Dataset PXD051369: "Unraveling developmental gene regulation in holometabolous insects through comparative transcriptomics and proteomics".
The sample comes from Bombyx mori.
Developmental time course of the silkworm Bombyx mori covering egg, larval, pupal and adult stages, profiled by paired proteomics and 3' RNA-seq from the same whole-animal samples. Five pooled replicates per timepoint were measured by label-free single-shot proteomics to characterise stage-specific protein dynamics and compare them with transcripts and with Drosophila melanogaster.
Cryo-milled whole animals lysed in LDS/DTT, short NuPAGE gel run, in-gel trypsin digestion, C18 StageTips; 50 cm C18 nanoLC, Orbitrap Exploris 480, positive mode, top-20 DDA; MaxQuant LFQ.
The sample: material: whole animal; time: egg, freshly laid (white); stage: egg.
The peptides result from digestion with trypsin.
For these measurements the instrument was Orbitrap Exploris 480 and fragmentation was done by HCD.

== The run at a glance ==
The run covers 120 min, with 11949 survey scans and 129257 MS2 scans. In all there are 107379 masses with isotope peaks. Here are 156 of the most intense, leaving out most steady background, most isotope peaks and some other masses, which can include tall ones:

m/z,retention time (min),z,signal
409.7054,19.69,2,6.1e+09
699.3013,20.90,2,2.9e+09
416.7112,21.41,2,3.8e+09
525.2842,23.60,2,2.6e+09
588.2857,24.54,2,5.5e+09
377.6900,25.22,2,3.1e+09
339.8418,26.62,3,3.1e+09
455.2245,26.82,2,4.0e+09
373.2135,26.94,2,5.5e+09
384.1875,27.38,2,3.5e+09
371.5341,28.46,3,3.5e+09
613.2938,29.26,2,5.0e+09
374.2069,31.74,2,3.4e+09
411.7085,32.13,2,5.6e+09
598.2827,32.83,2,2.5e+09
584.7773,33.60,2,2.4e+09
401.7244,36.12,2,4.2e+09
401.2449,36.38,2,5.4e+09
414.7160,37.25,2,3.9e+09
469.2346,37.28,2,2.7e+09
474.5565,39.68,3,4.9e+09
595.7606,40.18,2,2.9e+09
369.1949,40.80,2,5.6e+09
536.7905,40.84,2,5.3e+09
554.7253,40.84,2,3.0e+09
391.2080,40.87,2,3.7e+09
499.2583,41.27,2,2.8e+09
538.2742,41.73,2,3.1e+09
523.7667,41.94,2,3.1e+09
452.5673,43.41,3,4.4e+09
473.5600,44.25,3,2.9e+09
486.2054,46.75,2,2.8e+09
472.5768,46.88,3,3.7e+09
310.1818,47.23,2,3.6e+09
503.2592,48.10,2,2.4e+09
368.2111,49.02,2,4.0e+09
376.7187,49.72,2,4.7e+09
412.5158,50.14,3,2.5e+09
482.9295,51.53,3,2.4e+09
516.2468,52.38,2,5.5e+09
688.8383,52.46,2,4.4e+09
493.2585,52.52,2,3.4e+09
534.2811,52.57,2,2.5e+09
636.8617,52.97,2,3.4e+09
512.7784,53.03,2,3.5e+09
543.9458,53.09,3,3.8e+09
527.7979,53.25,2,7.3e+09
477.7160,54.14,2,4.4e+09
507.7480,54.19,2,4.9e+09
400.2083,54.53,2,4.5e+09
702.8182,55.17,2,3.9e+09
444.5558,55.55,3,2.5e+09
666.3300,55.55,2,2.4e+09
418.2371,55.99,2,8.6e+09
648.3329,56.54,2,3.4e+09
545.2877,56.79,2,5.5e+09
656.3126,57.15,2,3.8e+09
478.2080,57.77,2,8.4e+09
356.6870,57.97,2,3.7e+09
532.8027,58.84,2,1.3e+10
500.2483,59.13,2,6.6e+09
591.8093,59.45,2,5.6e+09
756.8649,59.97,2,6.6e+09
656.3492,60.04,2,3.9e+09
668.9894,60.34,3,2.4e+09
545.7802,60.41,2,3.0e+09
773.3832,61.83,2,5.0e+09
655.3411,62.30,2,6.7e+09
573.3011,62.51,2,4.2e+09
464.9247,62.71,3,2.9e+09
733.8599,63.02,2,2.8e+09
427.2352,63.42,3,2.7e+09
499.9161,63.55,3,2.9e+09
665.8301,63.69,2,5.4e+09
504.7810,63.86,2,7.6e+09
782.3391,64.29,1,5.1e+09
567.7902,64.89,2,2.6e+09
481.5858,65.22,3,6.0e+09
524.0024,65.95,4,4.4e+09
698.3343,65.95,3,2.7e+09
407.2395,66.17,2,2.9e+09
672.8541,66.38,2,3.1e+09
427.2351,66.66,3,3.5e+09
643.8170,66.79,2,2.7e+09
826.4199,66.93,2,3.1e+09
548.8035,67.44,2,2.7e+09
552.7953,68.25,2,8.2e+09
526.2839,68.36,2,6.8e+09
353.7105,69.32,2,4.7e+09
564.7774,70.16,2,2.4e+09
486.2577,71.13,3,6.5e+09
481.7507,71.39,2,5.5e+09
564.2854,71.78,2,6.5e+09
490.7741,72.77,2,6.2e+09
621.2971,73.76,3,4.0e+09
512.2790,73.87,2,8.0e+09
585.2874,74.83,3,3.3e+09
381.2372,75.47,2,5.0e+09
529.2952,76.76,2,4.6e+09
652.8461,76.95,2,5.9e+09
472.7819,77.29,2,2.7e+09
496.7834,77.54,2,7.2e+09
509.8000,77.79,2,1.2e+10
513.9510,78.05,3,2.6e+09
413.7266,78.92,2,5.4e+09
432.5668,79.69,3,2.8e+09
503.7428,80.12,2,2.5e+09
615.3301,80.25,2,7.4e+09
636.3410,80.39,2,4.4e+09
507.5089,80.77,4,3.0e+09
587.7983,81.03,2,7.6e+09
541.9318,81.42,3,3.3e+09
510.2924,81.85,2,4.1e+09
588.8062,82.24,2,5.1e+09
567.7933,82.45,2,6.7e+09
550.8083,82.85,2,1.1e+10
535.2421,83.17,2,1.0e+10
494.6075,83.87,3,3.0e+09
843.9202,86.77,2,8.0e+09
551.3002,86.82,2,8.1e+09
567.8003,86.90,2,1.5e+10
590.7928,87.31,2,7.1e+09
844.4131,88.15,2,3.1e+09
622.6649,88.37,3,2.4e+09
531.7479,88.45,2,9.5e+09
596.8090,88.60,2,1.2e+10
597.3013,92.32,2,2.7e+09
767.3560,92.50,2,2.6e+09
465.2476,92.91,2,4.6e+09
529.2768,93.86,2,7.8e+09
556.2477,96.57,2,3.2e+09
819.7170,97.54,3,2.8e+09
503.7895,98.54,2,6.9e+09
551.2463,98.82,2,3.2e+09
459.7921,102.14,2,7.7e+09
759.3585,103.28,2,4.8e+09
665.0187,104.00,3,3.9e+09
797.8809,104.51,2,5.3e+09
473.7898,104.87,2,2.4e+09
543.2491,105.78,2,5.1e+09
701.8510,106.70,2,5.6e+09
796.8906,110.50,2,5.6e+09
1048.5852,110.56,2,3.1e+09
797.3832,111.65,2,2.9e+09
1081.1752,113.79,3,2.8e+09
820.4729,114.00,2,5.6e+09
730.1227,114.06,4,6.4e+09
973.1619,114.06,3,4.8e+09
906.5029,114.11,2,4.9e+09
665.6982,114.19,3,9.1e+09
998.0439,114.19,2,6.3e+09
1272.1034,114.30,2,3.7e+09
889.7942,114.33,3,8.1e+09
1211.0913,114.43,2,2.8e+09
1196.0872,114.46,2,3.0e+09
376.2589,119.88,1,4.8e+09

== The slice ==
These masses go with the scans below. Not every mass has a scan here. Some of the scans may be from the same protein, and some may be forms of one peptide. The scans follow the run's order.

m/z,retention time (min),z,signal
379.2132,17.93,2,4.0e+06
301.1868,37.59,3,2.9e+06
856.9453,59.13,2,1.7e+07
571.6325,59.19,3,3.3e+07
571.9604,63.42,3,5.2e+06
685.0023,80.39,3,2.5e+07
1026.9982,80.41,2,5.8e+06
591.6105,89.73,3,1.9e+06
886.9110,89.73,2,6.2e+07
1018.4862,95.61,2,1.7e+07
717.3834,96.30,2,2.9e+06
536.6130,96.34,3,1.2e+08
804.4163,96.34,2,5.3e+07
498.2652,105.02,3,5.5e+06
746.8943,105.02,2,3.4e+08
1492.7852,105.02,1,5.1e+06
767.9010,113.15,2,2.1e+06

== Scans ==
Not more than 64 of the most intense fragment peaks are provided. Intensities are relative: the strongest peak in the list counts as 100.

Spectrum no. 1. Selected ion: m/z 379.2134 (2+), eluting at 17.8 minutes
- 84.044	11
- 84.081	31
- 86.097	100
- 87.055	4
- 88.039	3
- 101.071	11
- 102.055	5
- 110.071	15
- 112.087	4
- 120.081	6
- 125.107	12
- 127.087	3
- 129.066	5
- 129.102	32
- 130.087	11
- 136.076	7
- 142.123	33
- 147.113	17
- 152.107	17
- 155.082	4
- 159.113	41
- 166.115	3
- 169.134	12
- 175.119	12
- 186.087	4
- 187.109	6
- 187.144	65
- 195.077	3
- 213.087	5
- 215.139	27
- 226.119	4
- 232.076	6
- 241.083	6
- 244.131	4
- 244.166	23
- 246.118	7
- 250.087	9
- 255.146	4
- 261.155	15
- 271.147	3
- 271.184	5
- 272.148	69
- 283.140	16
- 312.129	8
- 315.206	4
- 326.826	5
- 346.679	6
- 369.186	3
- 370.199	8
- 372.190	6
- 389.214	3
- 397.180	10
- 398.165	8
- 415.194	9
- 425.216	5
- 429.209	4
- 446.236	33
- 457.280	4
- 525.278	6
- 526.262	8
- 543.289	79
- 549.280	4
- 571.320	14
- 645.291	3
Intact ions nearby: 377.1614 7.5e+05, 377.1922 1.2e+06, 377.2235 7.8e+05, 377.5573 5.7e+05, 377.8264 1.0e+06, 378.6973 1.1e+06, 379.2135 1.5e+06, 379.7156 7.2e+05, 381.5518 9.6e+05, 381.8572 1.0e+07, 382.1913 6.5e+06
Peak identities:
- y1, 147.113
- y2, 261.155
- y3, 389.214
- y4, 446.236
- y5, 543.289
- y5²⁺, 272.148
- b2, 215.139
- y1-H2O, 129.102
- y1-NH3, 130.087
- y2-NH3, 244.131
- y3-NH3, 372.190
- y4-NH3, 429.209
- y5-NH3, 526.262
- a2, 187.144
- internal PG-CO, 127.087
- internal PG, 155.082
- internal GQ, 186.087
- internal PGQ, 283.140
- Q-NH3 immonium, 84.044
- K-NH3 immonium, 84.081
- L/I immonium, 86.097
- N immonium, 87.055
- Q immonium, 101.071
Candidate: LTPGQNK
Certainty: 99%
Runners-up: none in contention
Source protein: 30K protein 24 (101735775, H9B457)

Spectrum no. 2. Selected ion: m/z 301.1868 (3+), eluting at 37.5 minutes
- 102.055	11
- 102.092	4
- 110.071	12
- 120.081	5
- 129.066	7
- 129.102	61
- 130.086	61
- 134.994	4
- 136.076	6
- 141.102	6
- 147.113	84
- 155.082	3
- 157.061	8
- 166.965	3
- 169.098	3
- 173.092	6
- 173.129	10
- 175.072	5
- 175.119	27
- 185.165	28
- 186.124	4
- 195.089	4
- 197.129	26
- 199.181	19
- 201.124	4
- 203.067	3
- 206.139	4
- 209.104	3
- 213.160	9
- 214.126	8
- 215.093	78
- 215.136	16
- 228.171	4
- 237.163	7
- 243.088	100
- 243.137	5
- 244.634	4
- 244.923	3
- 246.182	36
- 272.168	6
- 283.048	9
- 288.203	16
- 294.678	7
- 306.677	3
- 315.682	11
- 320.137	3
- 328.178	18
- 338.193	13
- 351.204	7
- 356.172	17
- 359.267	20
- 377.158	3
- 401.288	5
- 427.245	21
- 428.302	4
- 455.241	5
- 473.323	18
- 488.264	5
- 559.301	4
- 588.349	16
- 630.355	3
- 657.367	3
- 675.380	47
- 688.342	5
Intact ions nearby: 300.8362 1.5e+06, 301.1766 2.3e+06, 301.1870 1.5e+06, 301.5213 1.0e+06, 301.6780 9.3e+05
Peak identities:
- y1, 175.119
- y2, 288.203
- y3, 473.323
- y3²⁺, 237.163
- y4, 588.349
- y4²⁺, 294.678
- y5, 675.380
- y5²⁺, 338.193
- y5-H2O, 657.367
- a2, 199.181
Candidate: LISDK(cam)IR
Certainty: 90%
Runners-up: none in contention
Source protein: 30K protein 24 (101735775, H9B457)

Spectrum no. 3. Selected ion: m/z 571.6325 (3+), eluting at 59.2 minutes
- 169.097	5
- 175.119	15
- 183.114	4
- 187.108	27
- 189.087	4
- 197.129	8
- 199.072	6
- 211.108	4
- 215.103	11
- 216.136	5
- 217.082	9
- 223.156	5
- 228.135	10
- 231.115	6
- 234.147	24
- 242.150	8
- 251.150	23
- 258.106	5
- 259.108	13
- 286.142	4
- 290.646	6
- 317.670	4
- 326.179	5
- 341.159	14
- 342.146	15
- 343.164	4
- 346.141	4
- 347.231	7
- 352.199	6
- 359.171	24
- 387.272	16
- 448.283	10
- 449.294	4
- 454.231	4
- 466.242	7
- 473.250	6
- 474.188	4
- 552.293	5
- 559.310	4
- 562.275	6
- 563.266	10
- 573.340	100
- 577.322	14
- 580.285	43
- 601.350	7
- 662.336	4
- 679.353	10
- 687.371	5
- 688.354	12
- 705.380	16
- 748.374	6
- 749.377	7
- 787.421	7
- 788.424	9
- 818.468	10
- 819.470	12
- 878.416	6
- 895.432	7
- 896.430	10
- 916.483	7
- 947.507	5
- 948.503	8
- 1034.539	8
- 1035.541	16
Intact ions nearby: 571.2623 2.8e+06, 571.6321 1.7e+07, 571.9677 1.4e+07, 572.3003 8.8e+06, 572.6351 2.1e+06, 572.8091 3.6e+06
Peak identities:
- y2, 234.147
- y3, 347.231
- y4, 448.283
- y5, 577.322
- y6, 705.380
- y7, 818.468
- y8, 947.507
- y9, 1034.539
- b2, 251.150
- b3, 352.199
- b4, 466.242
- b5, 580.285
- b5²⁺, 290.646
- b6, 679.353
- b8, 895.432
- y2-H2O, 216.136
- y5-H2O, 559.310
- y6-H2O, 687.371
- y6-NH3, 688.354
- b5-H2O, 562.275
- b5-NH3, 563.266
- b6-NH3, 662.336
- b7-H2O, 748.374
- a2, 223.156
- a5, 552.293
Candidate: LHTNNVSELQETISK
Certainty: 99%
Runners-up: none in contention
Source protein: 30K protein 24 (101735775, H9B457)

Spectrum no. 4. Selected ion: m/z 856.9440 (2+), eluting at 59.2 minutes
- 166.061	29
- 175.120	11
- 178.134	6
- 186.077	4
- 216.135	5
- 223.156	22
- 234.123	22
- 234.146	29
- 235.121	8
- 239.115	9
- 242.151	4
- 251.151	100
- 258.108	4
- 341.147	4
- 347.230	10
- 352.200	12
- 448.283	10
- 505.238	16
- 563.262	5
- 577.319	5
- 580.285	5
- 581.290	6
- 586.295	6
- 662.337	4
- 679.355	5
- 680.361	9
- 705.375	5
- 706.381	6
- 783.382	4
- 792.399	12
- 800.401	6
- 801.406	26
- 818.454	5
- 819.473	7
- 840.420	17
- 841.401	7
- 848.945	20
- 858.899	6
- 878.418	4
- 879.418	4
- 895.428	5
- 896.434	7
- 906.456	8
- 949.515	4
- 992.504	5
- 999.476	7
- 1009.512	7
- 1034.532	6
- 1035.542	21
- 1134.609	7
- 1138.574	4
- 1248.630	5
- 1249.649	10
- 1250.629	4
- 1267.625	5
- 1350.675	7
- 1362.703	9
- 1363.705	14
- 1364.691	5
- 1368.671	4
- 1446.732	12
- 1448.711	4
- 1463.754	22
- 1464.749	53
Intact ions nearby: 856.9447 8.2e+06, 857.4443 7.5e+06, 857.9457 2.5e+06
The same neutral mass as scan 3, in a different charge state and at about the same time. The peaks in common include that scan's b8, y2, y3, y4, y5, y6, y7 and y9.
Peak identities:
- y2, 234.146
- y3, 347.230
- y4, 448.283
- y5, 577.319
- y6, 705.375
- y7, 818.454
- y9, 1034.532
- y14²⁺, 800.401
- b2, 251.151
- b3, 352.200
- b5, 580.285
- b6, 679.355
- b8, 895.428
- y2-H2O, 216.135
- b5-NH3, 563.262
- b6-NH3, 662.337
- a2, 223.156
Candidate: LHTNNVSELQETISK
Certainty: 99%
Runners-up: none in contention
Source protein: 30K protein 24 (101735775, H9B457)

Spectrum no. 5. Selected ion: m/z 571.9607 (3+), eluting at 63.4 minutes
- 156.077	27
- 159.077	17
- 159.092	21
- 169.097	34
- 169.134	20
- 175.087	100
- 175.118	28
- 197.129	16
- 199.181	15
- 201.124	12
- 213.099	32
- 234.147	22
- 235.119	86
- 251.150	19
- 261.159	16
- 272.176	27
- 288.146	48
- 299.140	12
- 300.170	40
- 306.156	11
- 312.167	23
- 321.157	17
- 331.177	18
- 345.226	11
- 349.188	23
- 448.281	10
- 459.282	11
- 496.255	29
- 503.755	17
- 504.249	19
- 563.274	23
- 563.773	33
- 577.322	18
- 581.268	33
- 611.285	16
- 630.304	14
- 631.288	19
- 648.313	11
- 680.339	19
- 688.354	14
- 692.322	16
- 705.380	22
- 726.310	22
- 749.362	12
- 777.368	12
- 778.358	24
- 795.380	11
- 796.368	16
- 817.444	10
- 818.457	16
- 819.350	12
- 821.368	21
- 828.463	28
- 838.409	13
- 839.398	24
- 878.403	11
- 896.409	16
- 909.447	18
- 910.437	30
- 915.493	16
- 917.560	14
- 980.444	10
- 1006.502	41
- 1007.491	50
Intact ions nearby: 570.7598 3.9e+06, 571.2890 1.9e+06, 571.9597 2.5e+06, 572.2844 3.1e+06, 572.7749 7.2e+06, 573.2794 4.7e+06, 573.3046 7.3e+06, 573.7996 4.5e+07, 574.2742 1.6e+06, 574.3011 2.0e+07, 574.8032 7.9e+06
Relative to scan 3, this peptide measures about 0.98 Da heavier. Recurring here: that scan's b2, y2, y4, y5, y6 and y7. Moved by the same mass: scan 3's b5 to 581.268, b6 to 680.339, b8 to 896.409.
Peak identities:
- y2, 234.147
- y4, 448.281
- y5, 577.322
- y6, 705.380
- y7, 818.457
- b2, 251.150
- b5, 581.268
- b6, 680.339
- b8, 896.409
- y6-NH3, 688.354
- b7-H2O, 749.362
- b8-H2O, 878.403
- b9-H2O²⁺, 496.255
Candidate: LHTNN(deam)VSELQETISK
Certainty: 65%
Runners-up: LHTN(deam)NVSELQETISK - 35%
The peaks do not settle the modification site.
Source protein: 30K protein 24 (101735775, H9B457)

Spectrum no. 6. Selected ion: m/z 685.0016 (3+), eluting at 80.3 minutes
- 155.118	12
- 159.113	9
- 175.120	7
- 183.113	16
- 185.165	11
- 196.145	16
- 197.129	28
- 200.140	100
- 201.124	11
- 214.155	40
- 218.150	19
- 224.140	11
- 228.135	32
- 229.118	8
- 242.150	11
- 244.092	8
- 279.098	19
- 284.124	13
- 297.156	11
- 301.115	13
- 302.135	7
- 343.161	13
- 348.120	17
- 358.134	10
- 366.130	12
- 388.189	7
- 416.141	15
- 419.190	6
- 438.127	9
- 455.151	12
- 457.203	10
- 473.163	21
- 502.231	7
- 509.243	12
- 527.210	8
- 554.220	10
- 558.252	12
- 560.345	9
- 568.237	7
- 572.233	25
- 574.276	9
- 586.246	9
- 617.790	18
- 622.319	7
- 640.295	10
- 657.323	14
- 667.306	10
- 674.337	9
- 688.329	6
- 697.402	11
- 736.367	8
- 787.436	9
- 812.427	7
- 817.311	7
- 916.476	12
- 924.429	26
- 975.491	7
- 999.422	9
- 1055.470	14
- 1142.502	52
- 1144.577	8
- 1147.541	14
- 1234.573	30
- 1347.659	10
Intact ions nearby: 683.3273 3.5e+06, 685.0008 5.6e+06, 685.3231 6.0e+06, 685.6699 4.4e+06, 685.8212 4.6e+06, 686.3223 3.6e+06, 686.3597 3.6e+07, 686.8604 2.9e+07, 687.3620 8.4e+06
Peak identities:
- y2, 218.150
- y6, 560.345
- y7, 697.402
- y8, 812.427
- y9, 975.491
- y11, 1147.541
- y11²⁺, 574.276
- y12, 1234.573
- y12²⁺, 617.790
- y13, 1347.659
- y13²⁺, 674.337
- b2, 242.150
- y2-H2O, 200.140
- y2-NH3, 201.124
- b2-H2O, 224.140
- b3-NH3, 388.189
- b4-H2O, 502.231
- b6-H2O, 688.329
- a2, 214.155
- internal DSV-H2O, 284.124
- internal DSV, 302.135
- internal YDS-H2O, 348.120
- internal YDS, 366.130
Candidate: QLYDSVISGDYDHAASIAK
Certainty: 99%
Runners-up: none in contention
Source protein: 30K protein 24 (101735775, H9B457)
Apparently also in the isolation window: NISMGMNLGSMSK, 2+, precursor 685.32. Ions: b2 228.135, y5 509.243, y7 736.367, y9 924.429, y10 1055.470, y11 1142.502

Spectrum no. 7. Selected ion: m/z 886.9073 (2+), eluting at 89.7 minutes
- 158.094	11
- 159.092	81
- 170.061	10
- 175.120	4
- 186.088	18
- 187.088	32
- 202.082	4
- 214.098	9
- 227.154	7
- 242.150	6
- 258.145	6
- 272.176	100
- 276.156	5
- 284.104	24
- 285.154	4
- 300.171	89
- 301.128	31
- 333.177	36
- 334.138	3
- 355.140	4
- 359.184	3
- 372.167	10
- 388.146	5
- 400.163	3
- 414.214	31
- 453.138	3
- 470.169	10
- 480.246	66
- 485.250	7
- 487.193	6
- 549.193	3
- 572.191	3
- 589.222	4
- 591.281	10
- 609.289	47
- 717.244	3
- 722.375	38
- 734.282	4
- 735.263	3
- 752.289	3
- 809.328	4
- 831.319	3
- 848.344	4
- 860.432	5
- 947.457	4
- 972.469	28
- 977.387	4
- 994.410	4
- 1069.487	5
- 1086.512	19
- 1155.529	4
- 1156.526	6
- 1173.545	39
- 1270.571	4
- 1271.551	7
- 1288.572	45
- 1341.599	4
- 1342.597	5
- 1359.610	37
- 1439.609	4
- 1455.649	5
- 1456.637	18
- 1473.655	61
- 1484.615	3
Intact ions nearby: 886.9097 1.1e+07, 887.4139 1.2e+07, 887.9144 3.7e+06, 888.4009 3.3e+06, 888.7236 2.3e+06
Peak identities:
- y2, 276.156
- y3, 333.177
- y4, 480.246
- y5, 609.289
- y6, 722.375
- y8, 972.469
- y9, 1086.512
- y10, 1173.545
- y11, 1288.572
- y12, 1359.610
- y13, 1473.655
- b2, 300.171
- b3, 414.214
- b4, 485.250
- y2-H2O, 258.145
- y5-H2O, 591.281
- y9-NH3, 1069.487
- y10-H2O, 1155.529
- y10-NH3, 1156.526
- y11-H2O, 1270.571
- y11-NH3, 1271.551
- y12-H2O, 1341.599
- y13-H2O, 1455.649
- y13-NH3, 1456.637
- a2, 272.176
- internal NA-CO, 158.094
- internal NA, 186.088
- internal SN, 202.082
- internal WN, 301.128
- internal EFG, 334.138
- internal WNA, 372.167
- internal NADS, 388.146
- internal WNAD, 487.193
- W immonium, 159.092
- y12-H2O+i, 1342.597
Candidate: IWNADSNSYLEFGEK
Certainty: 99%
Runners-up: none in contention
Source protein: 30K protein 24 (101735775, H9B457)

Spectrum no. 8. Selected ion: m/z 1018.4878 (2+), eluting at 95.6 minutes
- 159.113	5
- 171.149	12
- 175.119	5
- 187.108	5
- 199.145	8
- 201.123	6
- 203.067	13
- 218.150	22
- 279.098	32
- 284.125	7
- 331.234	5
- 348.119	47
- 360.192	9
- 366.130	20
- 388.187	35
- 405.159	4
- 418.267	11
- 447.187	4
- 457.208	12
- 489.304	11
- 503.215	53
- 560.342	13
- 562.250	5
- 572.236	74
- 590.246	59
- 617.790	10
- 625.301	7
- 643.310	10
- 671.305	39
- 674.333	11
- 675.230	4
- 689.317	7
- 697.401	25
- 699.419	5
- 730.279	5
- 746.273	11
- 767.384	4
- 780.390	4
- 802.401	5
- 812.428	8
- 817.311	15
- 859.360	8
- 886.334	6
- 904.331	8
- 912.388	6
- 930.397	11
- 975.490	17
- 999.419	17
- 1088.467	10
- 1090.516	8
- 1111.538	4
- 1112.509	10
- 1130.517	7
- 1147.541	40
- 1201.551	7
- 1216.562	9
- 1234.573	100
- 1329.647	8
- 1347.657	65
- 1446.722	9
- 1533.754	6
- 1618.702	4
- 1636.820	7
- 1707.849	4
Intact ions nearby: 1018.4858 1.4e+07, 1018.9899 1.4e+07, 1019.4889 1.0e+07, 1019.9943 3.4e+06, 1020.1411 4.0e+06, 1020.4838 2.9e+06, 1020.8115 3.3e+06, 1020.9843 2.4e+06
Relative to scan 6, this peptide measures about 17.02 Da lighter. The peaks in common include that scan's y7, y8, y9, y11, y12, y12²⁺, y13 and y13²⁺.
Peak identities:
- y2, 218.150
- y3, 331.234
- y4, 418.267
- y5, 489.304
- y6, 560.342
- y7, 697.401
- y8, 812.428
- y9, 975.490
- y10, 1090.516
- y11, 1147.541
- y12, 1234.573
- y12²⁺, 617.790
- y13, 1347.657
- y13²⁺, 674.333
- y14, 1446.722
- y15, 1533.754
- y15²⁺, 767.384
- b3, 388.187
- b4, 503.215
- b5, 590.246
- b6, 689.317
- b7, 802.401
- b15, 1618.702
- y2-NH3, 201.123
- y11-NH3, 1130.517
- y12-H2O, 1216.562
- y13-H2O, 1329.647
- b5-H2O, 572.236
- b6-H2O, 671.305
- a3, 360.192
- a5, 562.250
- internal SV-CO, 159.113
- internal SV, 187.108
- internal DS, 203.067
- internal YD, 279.098
- internal YDS-H2O, 348.119
- internal YDS, 366.130
Candidate: (pyro)-QLYDSVISGDYDHAASIAK
Certainty: 99%
Runners-up: none in contention
Source protein: 30K protein 24 (101735775, H9B457)

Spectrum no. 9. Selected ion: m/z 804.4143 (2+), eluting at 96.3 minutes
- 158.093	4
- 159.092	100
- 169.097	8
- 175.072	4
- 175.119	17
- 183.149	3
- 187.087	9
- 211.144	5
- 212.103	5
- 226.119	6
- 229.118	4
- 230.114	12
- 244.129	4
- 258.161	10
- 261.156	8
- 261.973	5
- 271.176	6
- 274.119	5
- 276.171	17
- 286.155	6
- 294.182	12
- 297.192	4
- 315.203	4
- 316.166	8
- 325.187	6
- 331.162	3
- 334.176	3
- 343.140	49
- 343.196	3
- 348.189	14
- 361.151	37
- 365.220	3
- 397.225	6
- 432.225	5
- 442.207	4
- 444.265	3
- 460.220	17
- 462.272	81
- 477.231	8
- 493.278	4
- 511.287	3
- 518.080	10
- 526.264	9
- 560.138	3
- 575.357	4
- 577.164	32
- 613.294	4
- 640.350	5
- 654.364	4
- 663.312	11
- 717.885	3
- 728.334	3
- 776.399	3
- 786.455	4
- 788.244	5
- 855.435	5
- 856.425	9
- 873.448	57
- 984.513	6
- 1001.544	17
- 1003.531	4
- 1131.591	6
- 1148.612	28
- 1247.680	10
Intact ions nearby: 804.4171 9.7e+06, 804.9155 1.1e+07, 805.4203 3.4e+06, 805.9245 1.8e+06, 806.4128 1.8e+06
Peak identities:
- y2, 261.156
- y3, 348.189
- y4, 477.231
- y5, 663.312
- y6, 776.399
- y7, 873.448
- y8, 1001.544
- y9, 1148.612
- y10, 1247.680
- b2, 175.072
- b3, 361.151
- b4, 460.220
- b9, 1131.591
- y2-NH3, 244.129
- y3-NH3, 331.162
- y7-H2O, 855.435
- y7-NH3, 856.425
- y8-NH3, 984.513
- b3-H2O, 343.140
- b4-H2O, 442.207
- a4, 432.225
- internal PL-CO, 183.149
- internal PL, 211.144
- internal WV-CO, 258.161
- internal SW, 274.119
- internal FK, 276.171
- internal WV, 286.155
- internal PLW, 397.225
- internal PLWE, 526.264
- W immonium, 159.092
Candidate: SSWVFKPLWESNK
Certainty: 99%
Runners-up: none in contention
Source protein: 30K protein 24 (101735775, H9B457)

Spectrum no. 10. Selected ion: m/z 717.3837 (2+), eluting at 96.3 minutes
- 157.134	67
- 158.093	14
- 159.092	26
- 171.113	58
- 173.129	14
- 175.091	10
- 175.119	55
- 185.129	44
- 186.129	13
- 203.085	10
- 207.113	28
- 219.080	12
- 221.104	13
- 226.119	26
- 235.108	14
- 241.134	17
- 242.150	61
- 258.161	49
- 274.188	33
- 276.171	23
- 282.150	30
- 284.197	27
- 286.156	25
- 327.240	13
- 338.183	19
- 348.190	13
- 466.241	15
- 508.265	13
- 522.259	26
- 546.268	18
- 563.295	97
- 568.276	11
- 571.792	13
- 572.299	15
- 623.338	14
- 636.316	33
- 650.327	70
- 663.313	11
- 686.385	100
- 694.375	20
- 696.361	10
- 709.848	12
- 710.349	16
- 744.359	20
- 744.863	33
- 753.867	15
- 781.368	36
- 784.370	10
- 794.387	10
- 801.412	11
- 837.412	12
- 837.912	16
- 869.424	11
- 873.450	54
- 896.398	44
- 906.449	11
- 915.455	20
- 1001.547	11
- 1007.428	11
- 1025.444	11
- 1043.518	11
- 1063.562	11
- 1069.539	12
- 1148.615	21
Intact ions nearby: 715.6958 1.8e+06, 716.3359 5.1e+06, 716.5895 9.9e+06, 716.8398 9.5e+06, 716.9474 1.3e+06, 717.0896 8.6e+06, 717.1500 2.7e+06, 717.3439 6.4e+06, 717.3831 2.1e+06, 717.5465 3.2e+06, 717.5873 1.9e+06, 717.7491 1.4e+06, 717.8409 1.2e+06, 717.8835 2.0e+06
Against scan 9, the neutral mass is about 174.06 Da lighter. The peaks in common include scan 9's y3, y5, y7, y8 and y9. Shifted by that mass: that scan's b4 to 286.156 (b2 here).
Peak identities:
- y3, 348.190
- y5, 663.313
- y7, 873.450
- y8, 1001.547
- y9, 1148.615
- b2, 286.156
- a2, 258.161
- W immonium, 159.092
Candidate: WVFKPLWESNK
Certainty: 70%
Runners-up: none in contention
Source protein: 30K protein 24 (101735775, H9B457), if the peptide is right

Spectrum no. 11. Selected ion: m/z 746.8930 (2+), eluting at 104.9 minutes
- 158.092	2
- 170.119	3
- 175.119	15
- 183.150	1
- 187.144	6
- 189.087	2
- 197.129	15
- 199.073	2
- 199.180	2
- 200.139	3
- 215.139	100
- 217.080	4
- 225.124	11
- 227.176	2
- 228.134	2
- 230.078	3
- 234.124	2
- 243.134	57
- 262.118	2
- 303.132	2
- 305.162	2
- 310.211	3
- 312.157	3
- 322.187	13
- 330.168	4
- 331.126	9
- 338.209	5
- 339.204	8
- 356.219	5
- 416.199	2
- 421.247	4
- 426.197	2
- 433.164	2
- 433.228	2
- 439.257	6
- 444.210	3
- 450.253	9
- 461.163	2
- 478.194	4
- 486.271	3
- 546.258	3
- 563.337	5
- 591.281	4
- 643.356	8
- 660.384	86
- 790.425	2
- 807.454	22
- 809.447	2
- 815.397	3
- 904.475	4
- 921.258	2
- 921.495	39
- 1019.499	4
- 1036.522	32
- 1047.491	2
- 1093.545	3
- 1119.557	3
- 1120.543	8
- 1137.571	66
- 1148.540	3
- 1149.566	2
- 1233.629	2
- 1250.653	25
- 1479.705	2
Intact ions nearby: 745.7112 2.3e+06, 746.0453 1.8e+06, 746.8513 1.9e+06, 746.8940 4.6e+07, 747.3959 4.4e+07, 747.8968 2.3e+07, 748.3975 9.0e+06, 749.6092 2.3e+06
Peak identities:
- y1, 175.119
- y2, 322.187
- y5, 660.384
- y6, 807.454
- y7, 921.495
- y8, 1036.522
- y9, 1137.571
- y10, 1250.653
- b2, 243.134
- b3, 356.219
- y1-NH3, 158.092
- y2-NH3, 305.162
- y5-NH3, 643.356
- y6-NH3, 790.425
- y7-NH3, 904.475
- y8-NH3, 1019.499
- y9-H2O, 1119.557
- y9-NH3, 1120.543
- y10-NH3, 1233.629
- b2-H2O, 225.124
- b3-H2O, 338.209
- b4-H2O, 439.257
- b7-H2O, 815.397
- a2, 215.139
- internal II-CO, 199.180
- internal II, 227.176
- internal DN, 230.078
- internal NF-CO, 234.124
- internal NF, 262.118
- internal ITD-H2O, 312.157
- internal ITD, 330.168
- internal TDN, 331.126
- internal PIQ, 339.204
- internal ITDN, 444.210
- internal TDNF, 478.194
- internal FPIQ, 486.271
Candidate: EIITDNFPIQFR
Certainty: 99%
Runners-up: none in contention
Source protein: 30K protein 24 (101735775, H9B457)

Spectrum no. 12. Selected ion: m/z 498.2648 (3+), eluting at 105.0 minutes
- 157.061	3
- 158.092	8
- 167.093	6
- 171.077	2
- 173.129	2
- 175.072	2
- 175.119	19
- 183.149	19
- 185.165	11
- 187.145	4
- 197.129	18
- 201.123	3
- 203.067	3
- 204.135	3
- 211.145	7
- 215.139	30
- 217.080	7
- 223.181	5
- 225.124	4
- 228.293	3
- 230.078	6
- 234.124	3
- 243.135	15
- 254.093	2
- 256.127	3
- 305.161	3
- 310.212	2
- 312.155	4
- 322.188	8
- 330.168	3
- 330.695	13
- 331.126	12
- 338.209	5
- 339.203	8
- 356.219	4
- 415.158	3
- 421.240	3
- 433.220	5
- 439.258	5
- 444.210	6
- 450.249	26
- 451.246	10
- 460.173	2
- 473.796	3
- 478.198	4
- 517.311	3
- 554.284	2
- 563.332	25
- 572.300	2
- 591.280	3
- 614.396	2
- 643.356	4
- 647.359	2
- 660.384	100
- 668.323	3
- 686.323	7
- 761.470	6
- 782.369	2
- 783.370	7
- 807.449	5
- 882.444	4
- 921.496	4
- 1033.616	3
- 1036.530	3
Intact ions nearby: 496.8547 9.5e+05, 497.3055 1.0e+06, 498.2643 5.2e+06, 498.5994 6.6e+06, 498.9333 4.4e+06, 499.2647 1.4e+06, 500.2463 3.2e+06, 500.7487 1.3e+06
Same neutral mass as scan 11, in a different charge state and at about the same time. Shared peaks include scan 11's b2, b3, y1, y2, y5, y6, y7 and y8.
Peak identities:
- y1, 175.119
- y2, 322.188
- y3, 450.249
- y4, 563.332
- y5, 660.384
- y5²⁺, 330.695
- y6, 807.449
- y7, 921.496
- y8, 1036.530
- b2, 243.135
- b3, 356.219
- b5, 572.300
- y1-NH3, 158.092
- y2-NH3, 305.161
- y3-NH3, 433.220
- y5-NH3, 643.356
- b2-H2O, 225.124
- b3-H2O, 338.209
- b4-H2O, 439.258
- b5-H2O, 554.284
- b6-H2O, 668.323
- a2, 215.139
- internal PI-CO, 183.149
- internal PI, 211.145
- internal TD, 217.080
- internal DN, 230.078
- internal ITD-H2O, 312.155
- internal ITD, 330.168
- internal TDN, 331.126
- internal PIQ, 339.203
- internal ITDN, 444.210
- internal TDNF, 478.198
Candidate: EIITDNFPIQFR
Certainty: 99%
Runners-up: none in contention
Source protein: 30K protein 24 (101735775, H9B457)

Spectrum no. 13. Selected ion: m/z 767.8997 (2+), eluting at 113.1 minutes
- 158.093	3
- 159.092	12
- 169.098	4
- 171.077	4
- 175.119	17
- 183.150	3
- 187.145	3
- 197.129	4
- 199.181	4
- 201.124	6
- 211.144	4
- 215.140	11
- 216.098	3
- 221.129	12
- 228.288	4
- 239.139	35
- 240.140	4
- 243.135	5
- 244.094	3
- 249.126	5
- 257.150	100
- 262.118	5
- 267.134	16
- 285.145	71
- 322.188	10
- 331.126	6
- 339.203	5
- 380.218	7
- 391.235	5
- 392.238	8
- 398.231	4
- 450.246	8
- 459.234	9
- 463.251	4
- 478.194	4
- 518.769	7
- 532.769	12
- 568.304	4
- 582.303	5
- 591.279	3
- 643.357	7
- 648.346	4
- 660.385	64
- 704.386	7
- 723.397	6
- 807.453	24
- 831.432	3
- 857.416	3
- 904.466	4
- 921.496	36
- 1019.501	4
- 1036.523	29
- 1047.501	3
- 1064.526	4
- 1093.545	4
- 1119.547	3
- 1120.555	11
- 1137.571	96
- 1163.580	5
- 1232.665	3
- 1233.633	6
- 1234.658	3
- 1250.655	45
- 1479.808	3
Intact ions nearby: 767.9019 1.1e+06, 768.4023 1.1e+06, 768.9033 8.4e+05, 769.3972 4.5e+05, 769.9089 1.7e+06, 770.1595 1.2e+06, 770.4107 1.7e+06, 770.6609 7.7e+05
Relative to scan 12, the neutral mass is about 42.01 Da heavier. Shared peaks include scan 12's y1, y2, y3, y5, y6, y7 and y8. Shifted by that mass: that scan's b2 to 285.145, b3 to 398.231.
Peak identities:
- y1, 175.119
- y2, 322.188
- y3, 450.246
- y5, 660.385
- y6, 807.453
- y7, 921.496
- y8, 1036.523
- y8²⁺, 518.769
- y9, 1137.571
- y10, 1250.655
- b2, 285.145
- b3, 398.231
- y1-NH3, 158.093
- y5-NH3, 643.357
- y7-NH3, 904.466
- y8-NH3, 1019.501
- y10-NH3, 1233.633
- b2-H2O, 267.134
- b3-H2O, 380.218
- a2, 257.150
- internal PI-CO, 183.150
- internal IT-CO, 187.145
- internal IT-H2O, 197.129
- internal PI, 211.144
- internal IT, 215.140
- internal NF, 262.118
- internal TDN, 331.126
- internal PIQ, 339.203
- internal TDNF, 478.194
Candidate: (ac)-EIITDNFPIQFR
Certainty: 50%
Runners-up: none in contention
Source protein: 30K protein 24 (101735775, H9B457), if the peptide is right

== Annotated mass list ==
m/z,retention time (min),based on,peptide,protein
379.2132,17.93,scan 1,LTPGQNK,30K protein 24 (H9B457)
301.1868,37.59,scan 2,LISDK(cam)IR,30K protein 24 (H9B457)
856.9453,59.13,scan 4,LHTNNVSELQETISK,30K protein 24 (H9B457)
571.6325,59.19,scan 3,LHTNNVSELQETISK,30K protein 24 (H9B457)
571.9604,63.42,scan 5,LHTNN(deam)VSELQETISK (site uncertain),30K protein 24 (H9B457)
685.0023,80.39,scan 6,QLYDSVISGDYDHAASIAK,30K protein 24 (H9B457)
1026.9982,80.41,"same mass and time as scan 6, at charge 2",QLYDSVISGDYDHAASIAK,30K protein 24 (H9B457)
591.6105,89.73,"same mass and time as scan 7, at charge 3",IWNADSNSYLEFGEK,30K protein 24 (H9B457)
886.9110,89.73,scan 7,IWNADSNSYLEFGEK,30K protein 24 (H9B457)
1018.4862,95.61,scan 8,(pyro)-QLYDSVISGDYDHAASIAK,30K protein 24 (H9B457)
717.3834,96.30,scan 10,WVFKPLWESNK (uncertain),"30K protein 24 (H9B457), if the peptide is right"
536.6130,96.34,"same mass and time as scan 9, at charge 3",SSWVFKPLWESNK,30K protein 24 (H9B457)
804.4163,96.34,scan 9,SSWVFKPLWESNK,30K protein 24 (H9B457)
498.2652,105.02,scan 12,EIITDNFPIQFR,30K protein 24 (H9B457)
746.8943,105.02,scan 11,EIITDNFPIQFR,30K protein 24 (H9B457)
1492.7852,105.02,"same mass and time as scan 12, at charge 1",EIITDNFPIQFR,30K protein 24 (H9B457)
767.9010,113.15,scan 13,(ac)-EIITDNFPIQFR (uncertain),"30K protein 24 (H9B457), if the peptide is right"

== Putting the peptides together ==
- Scans 1, 2, 3, 4, 5, 6, 7, 8, 9, 11 and 12: 7 peptides of 30K protein 24 (101735775, H9B457). These scans cover residues 23-41, 43-64, 80-91, 112-118, 131-143 and 148-162 of its 244 residues. Scans 10 and 13 may belong here too.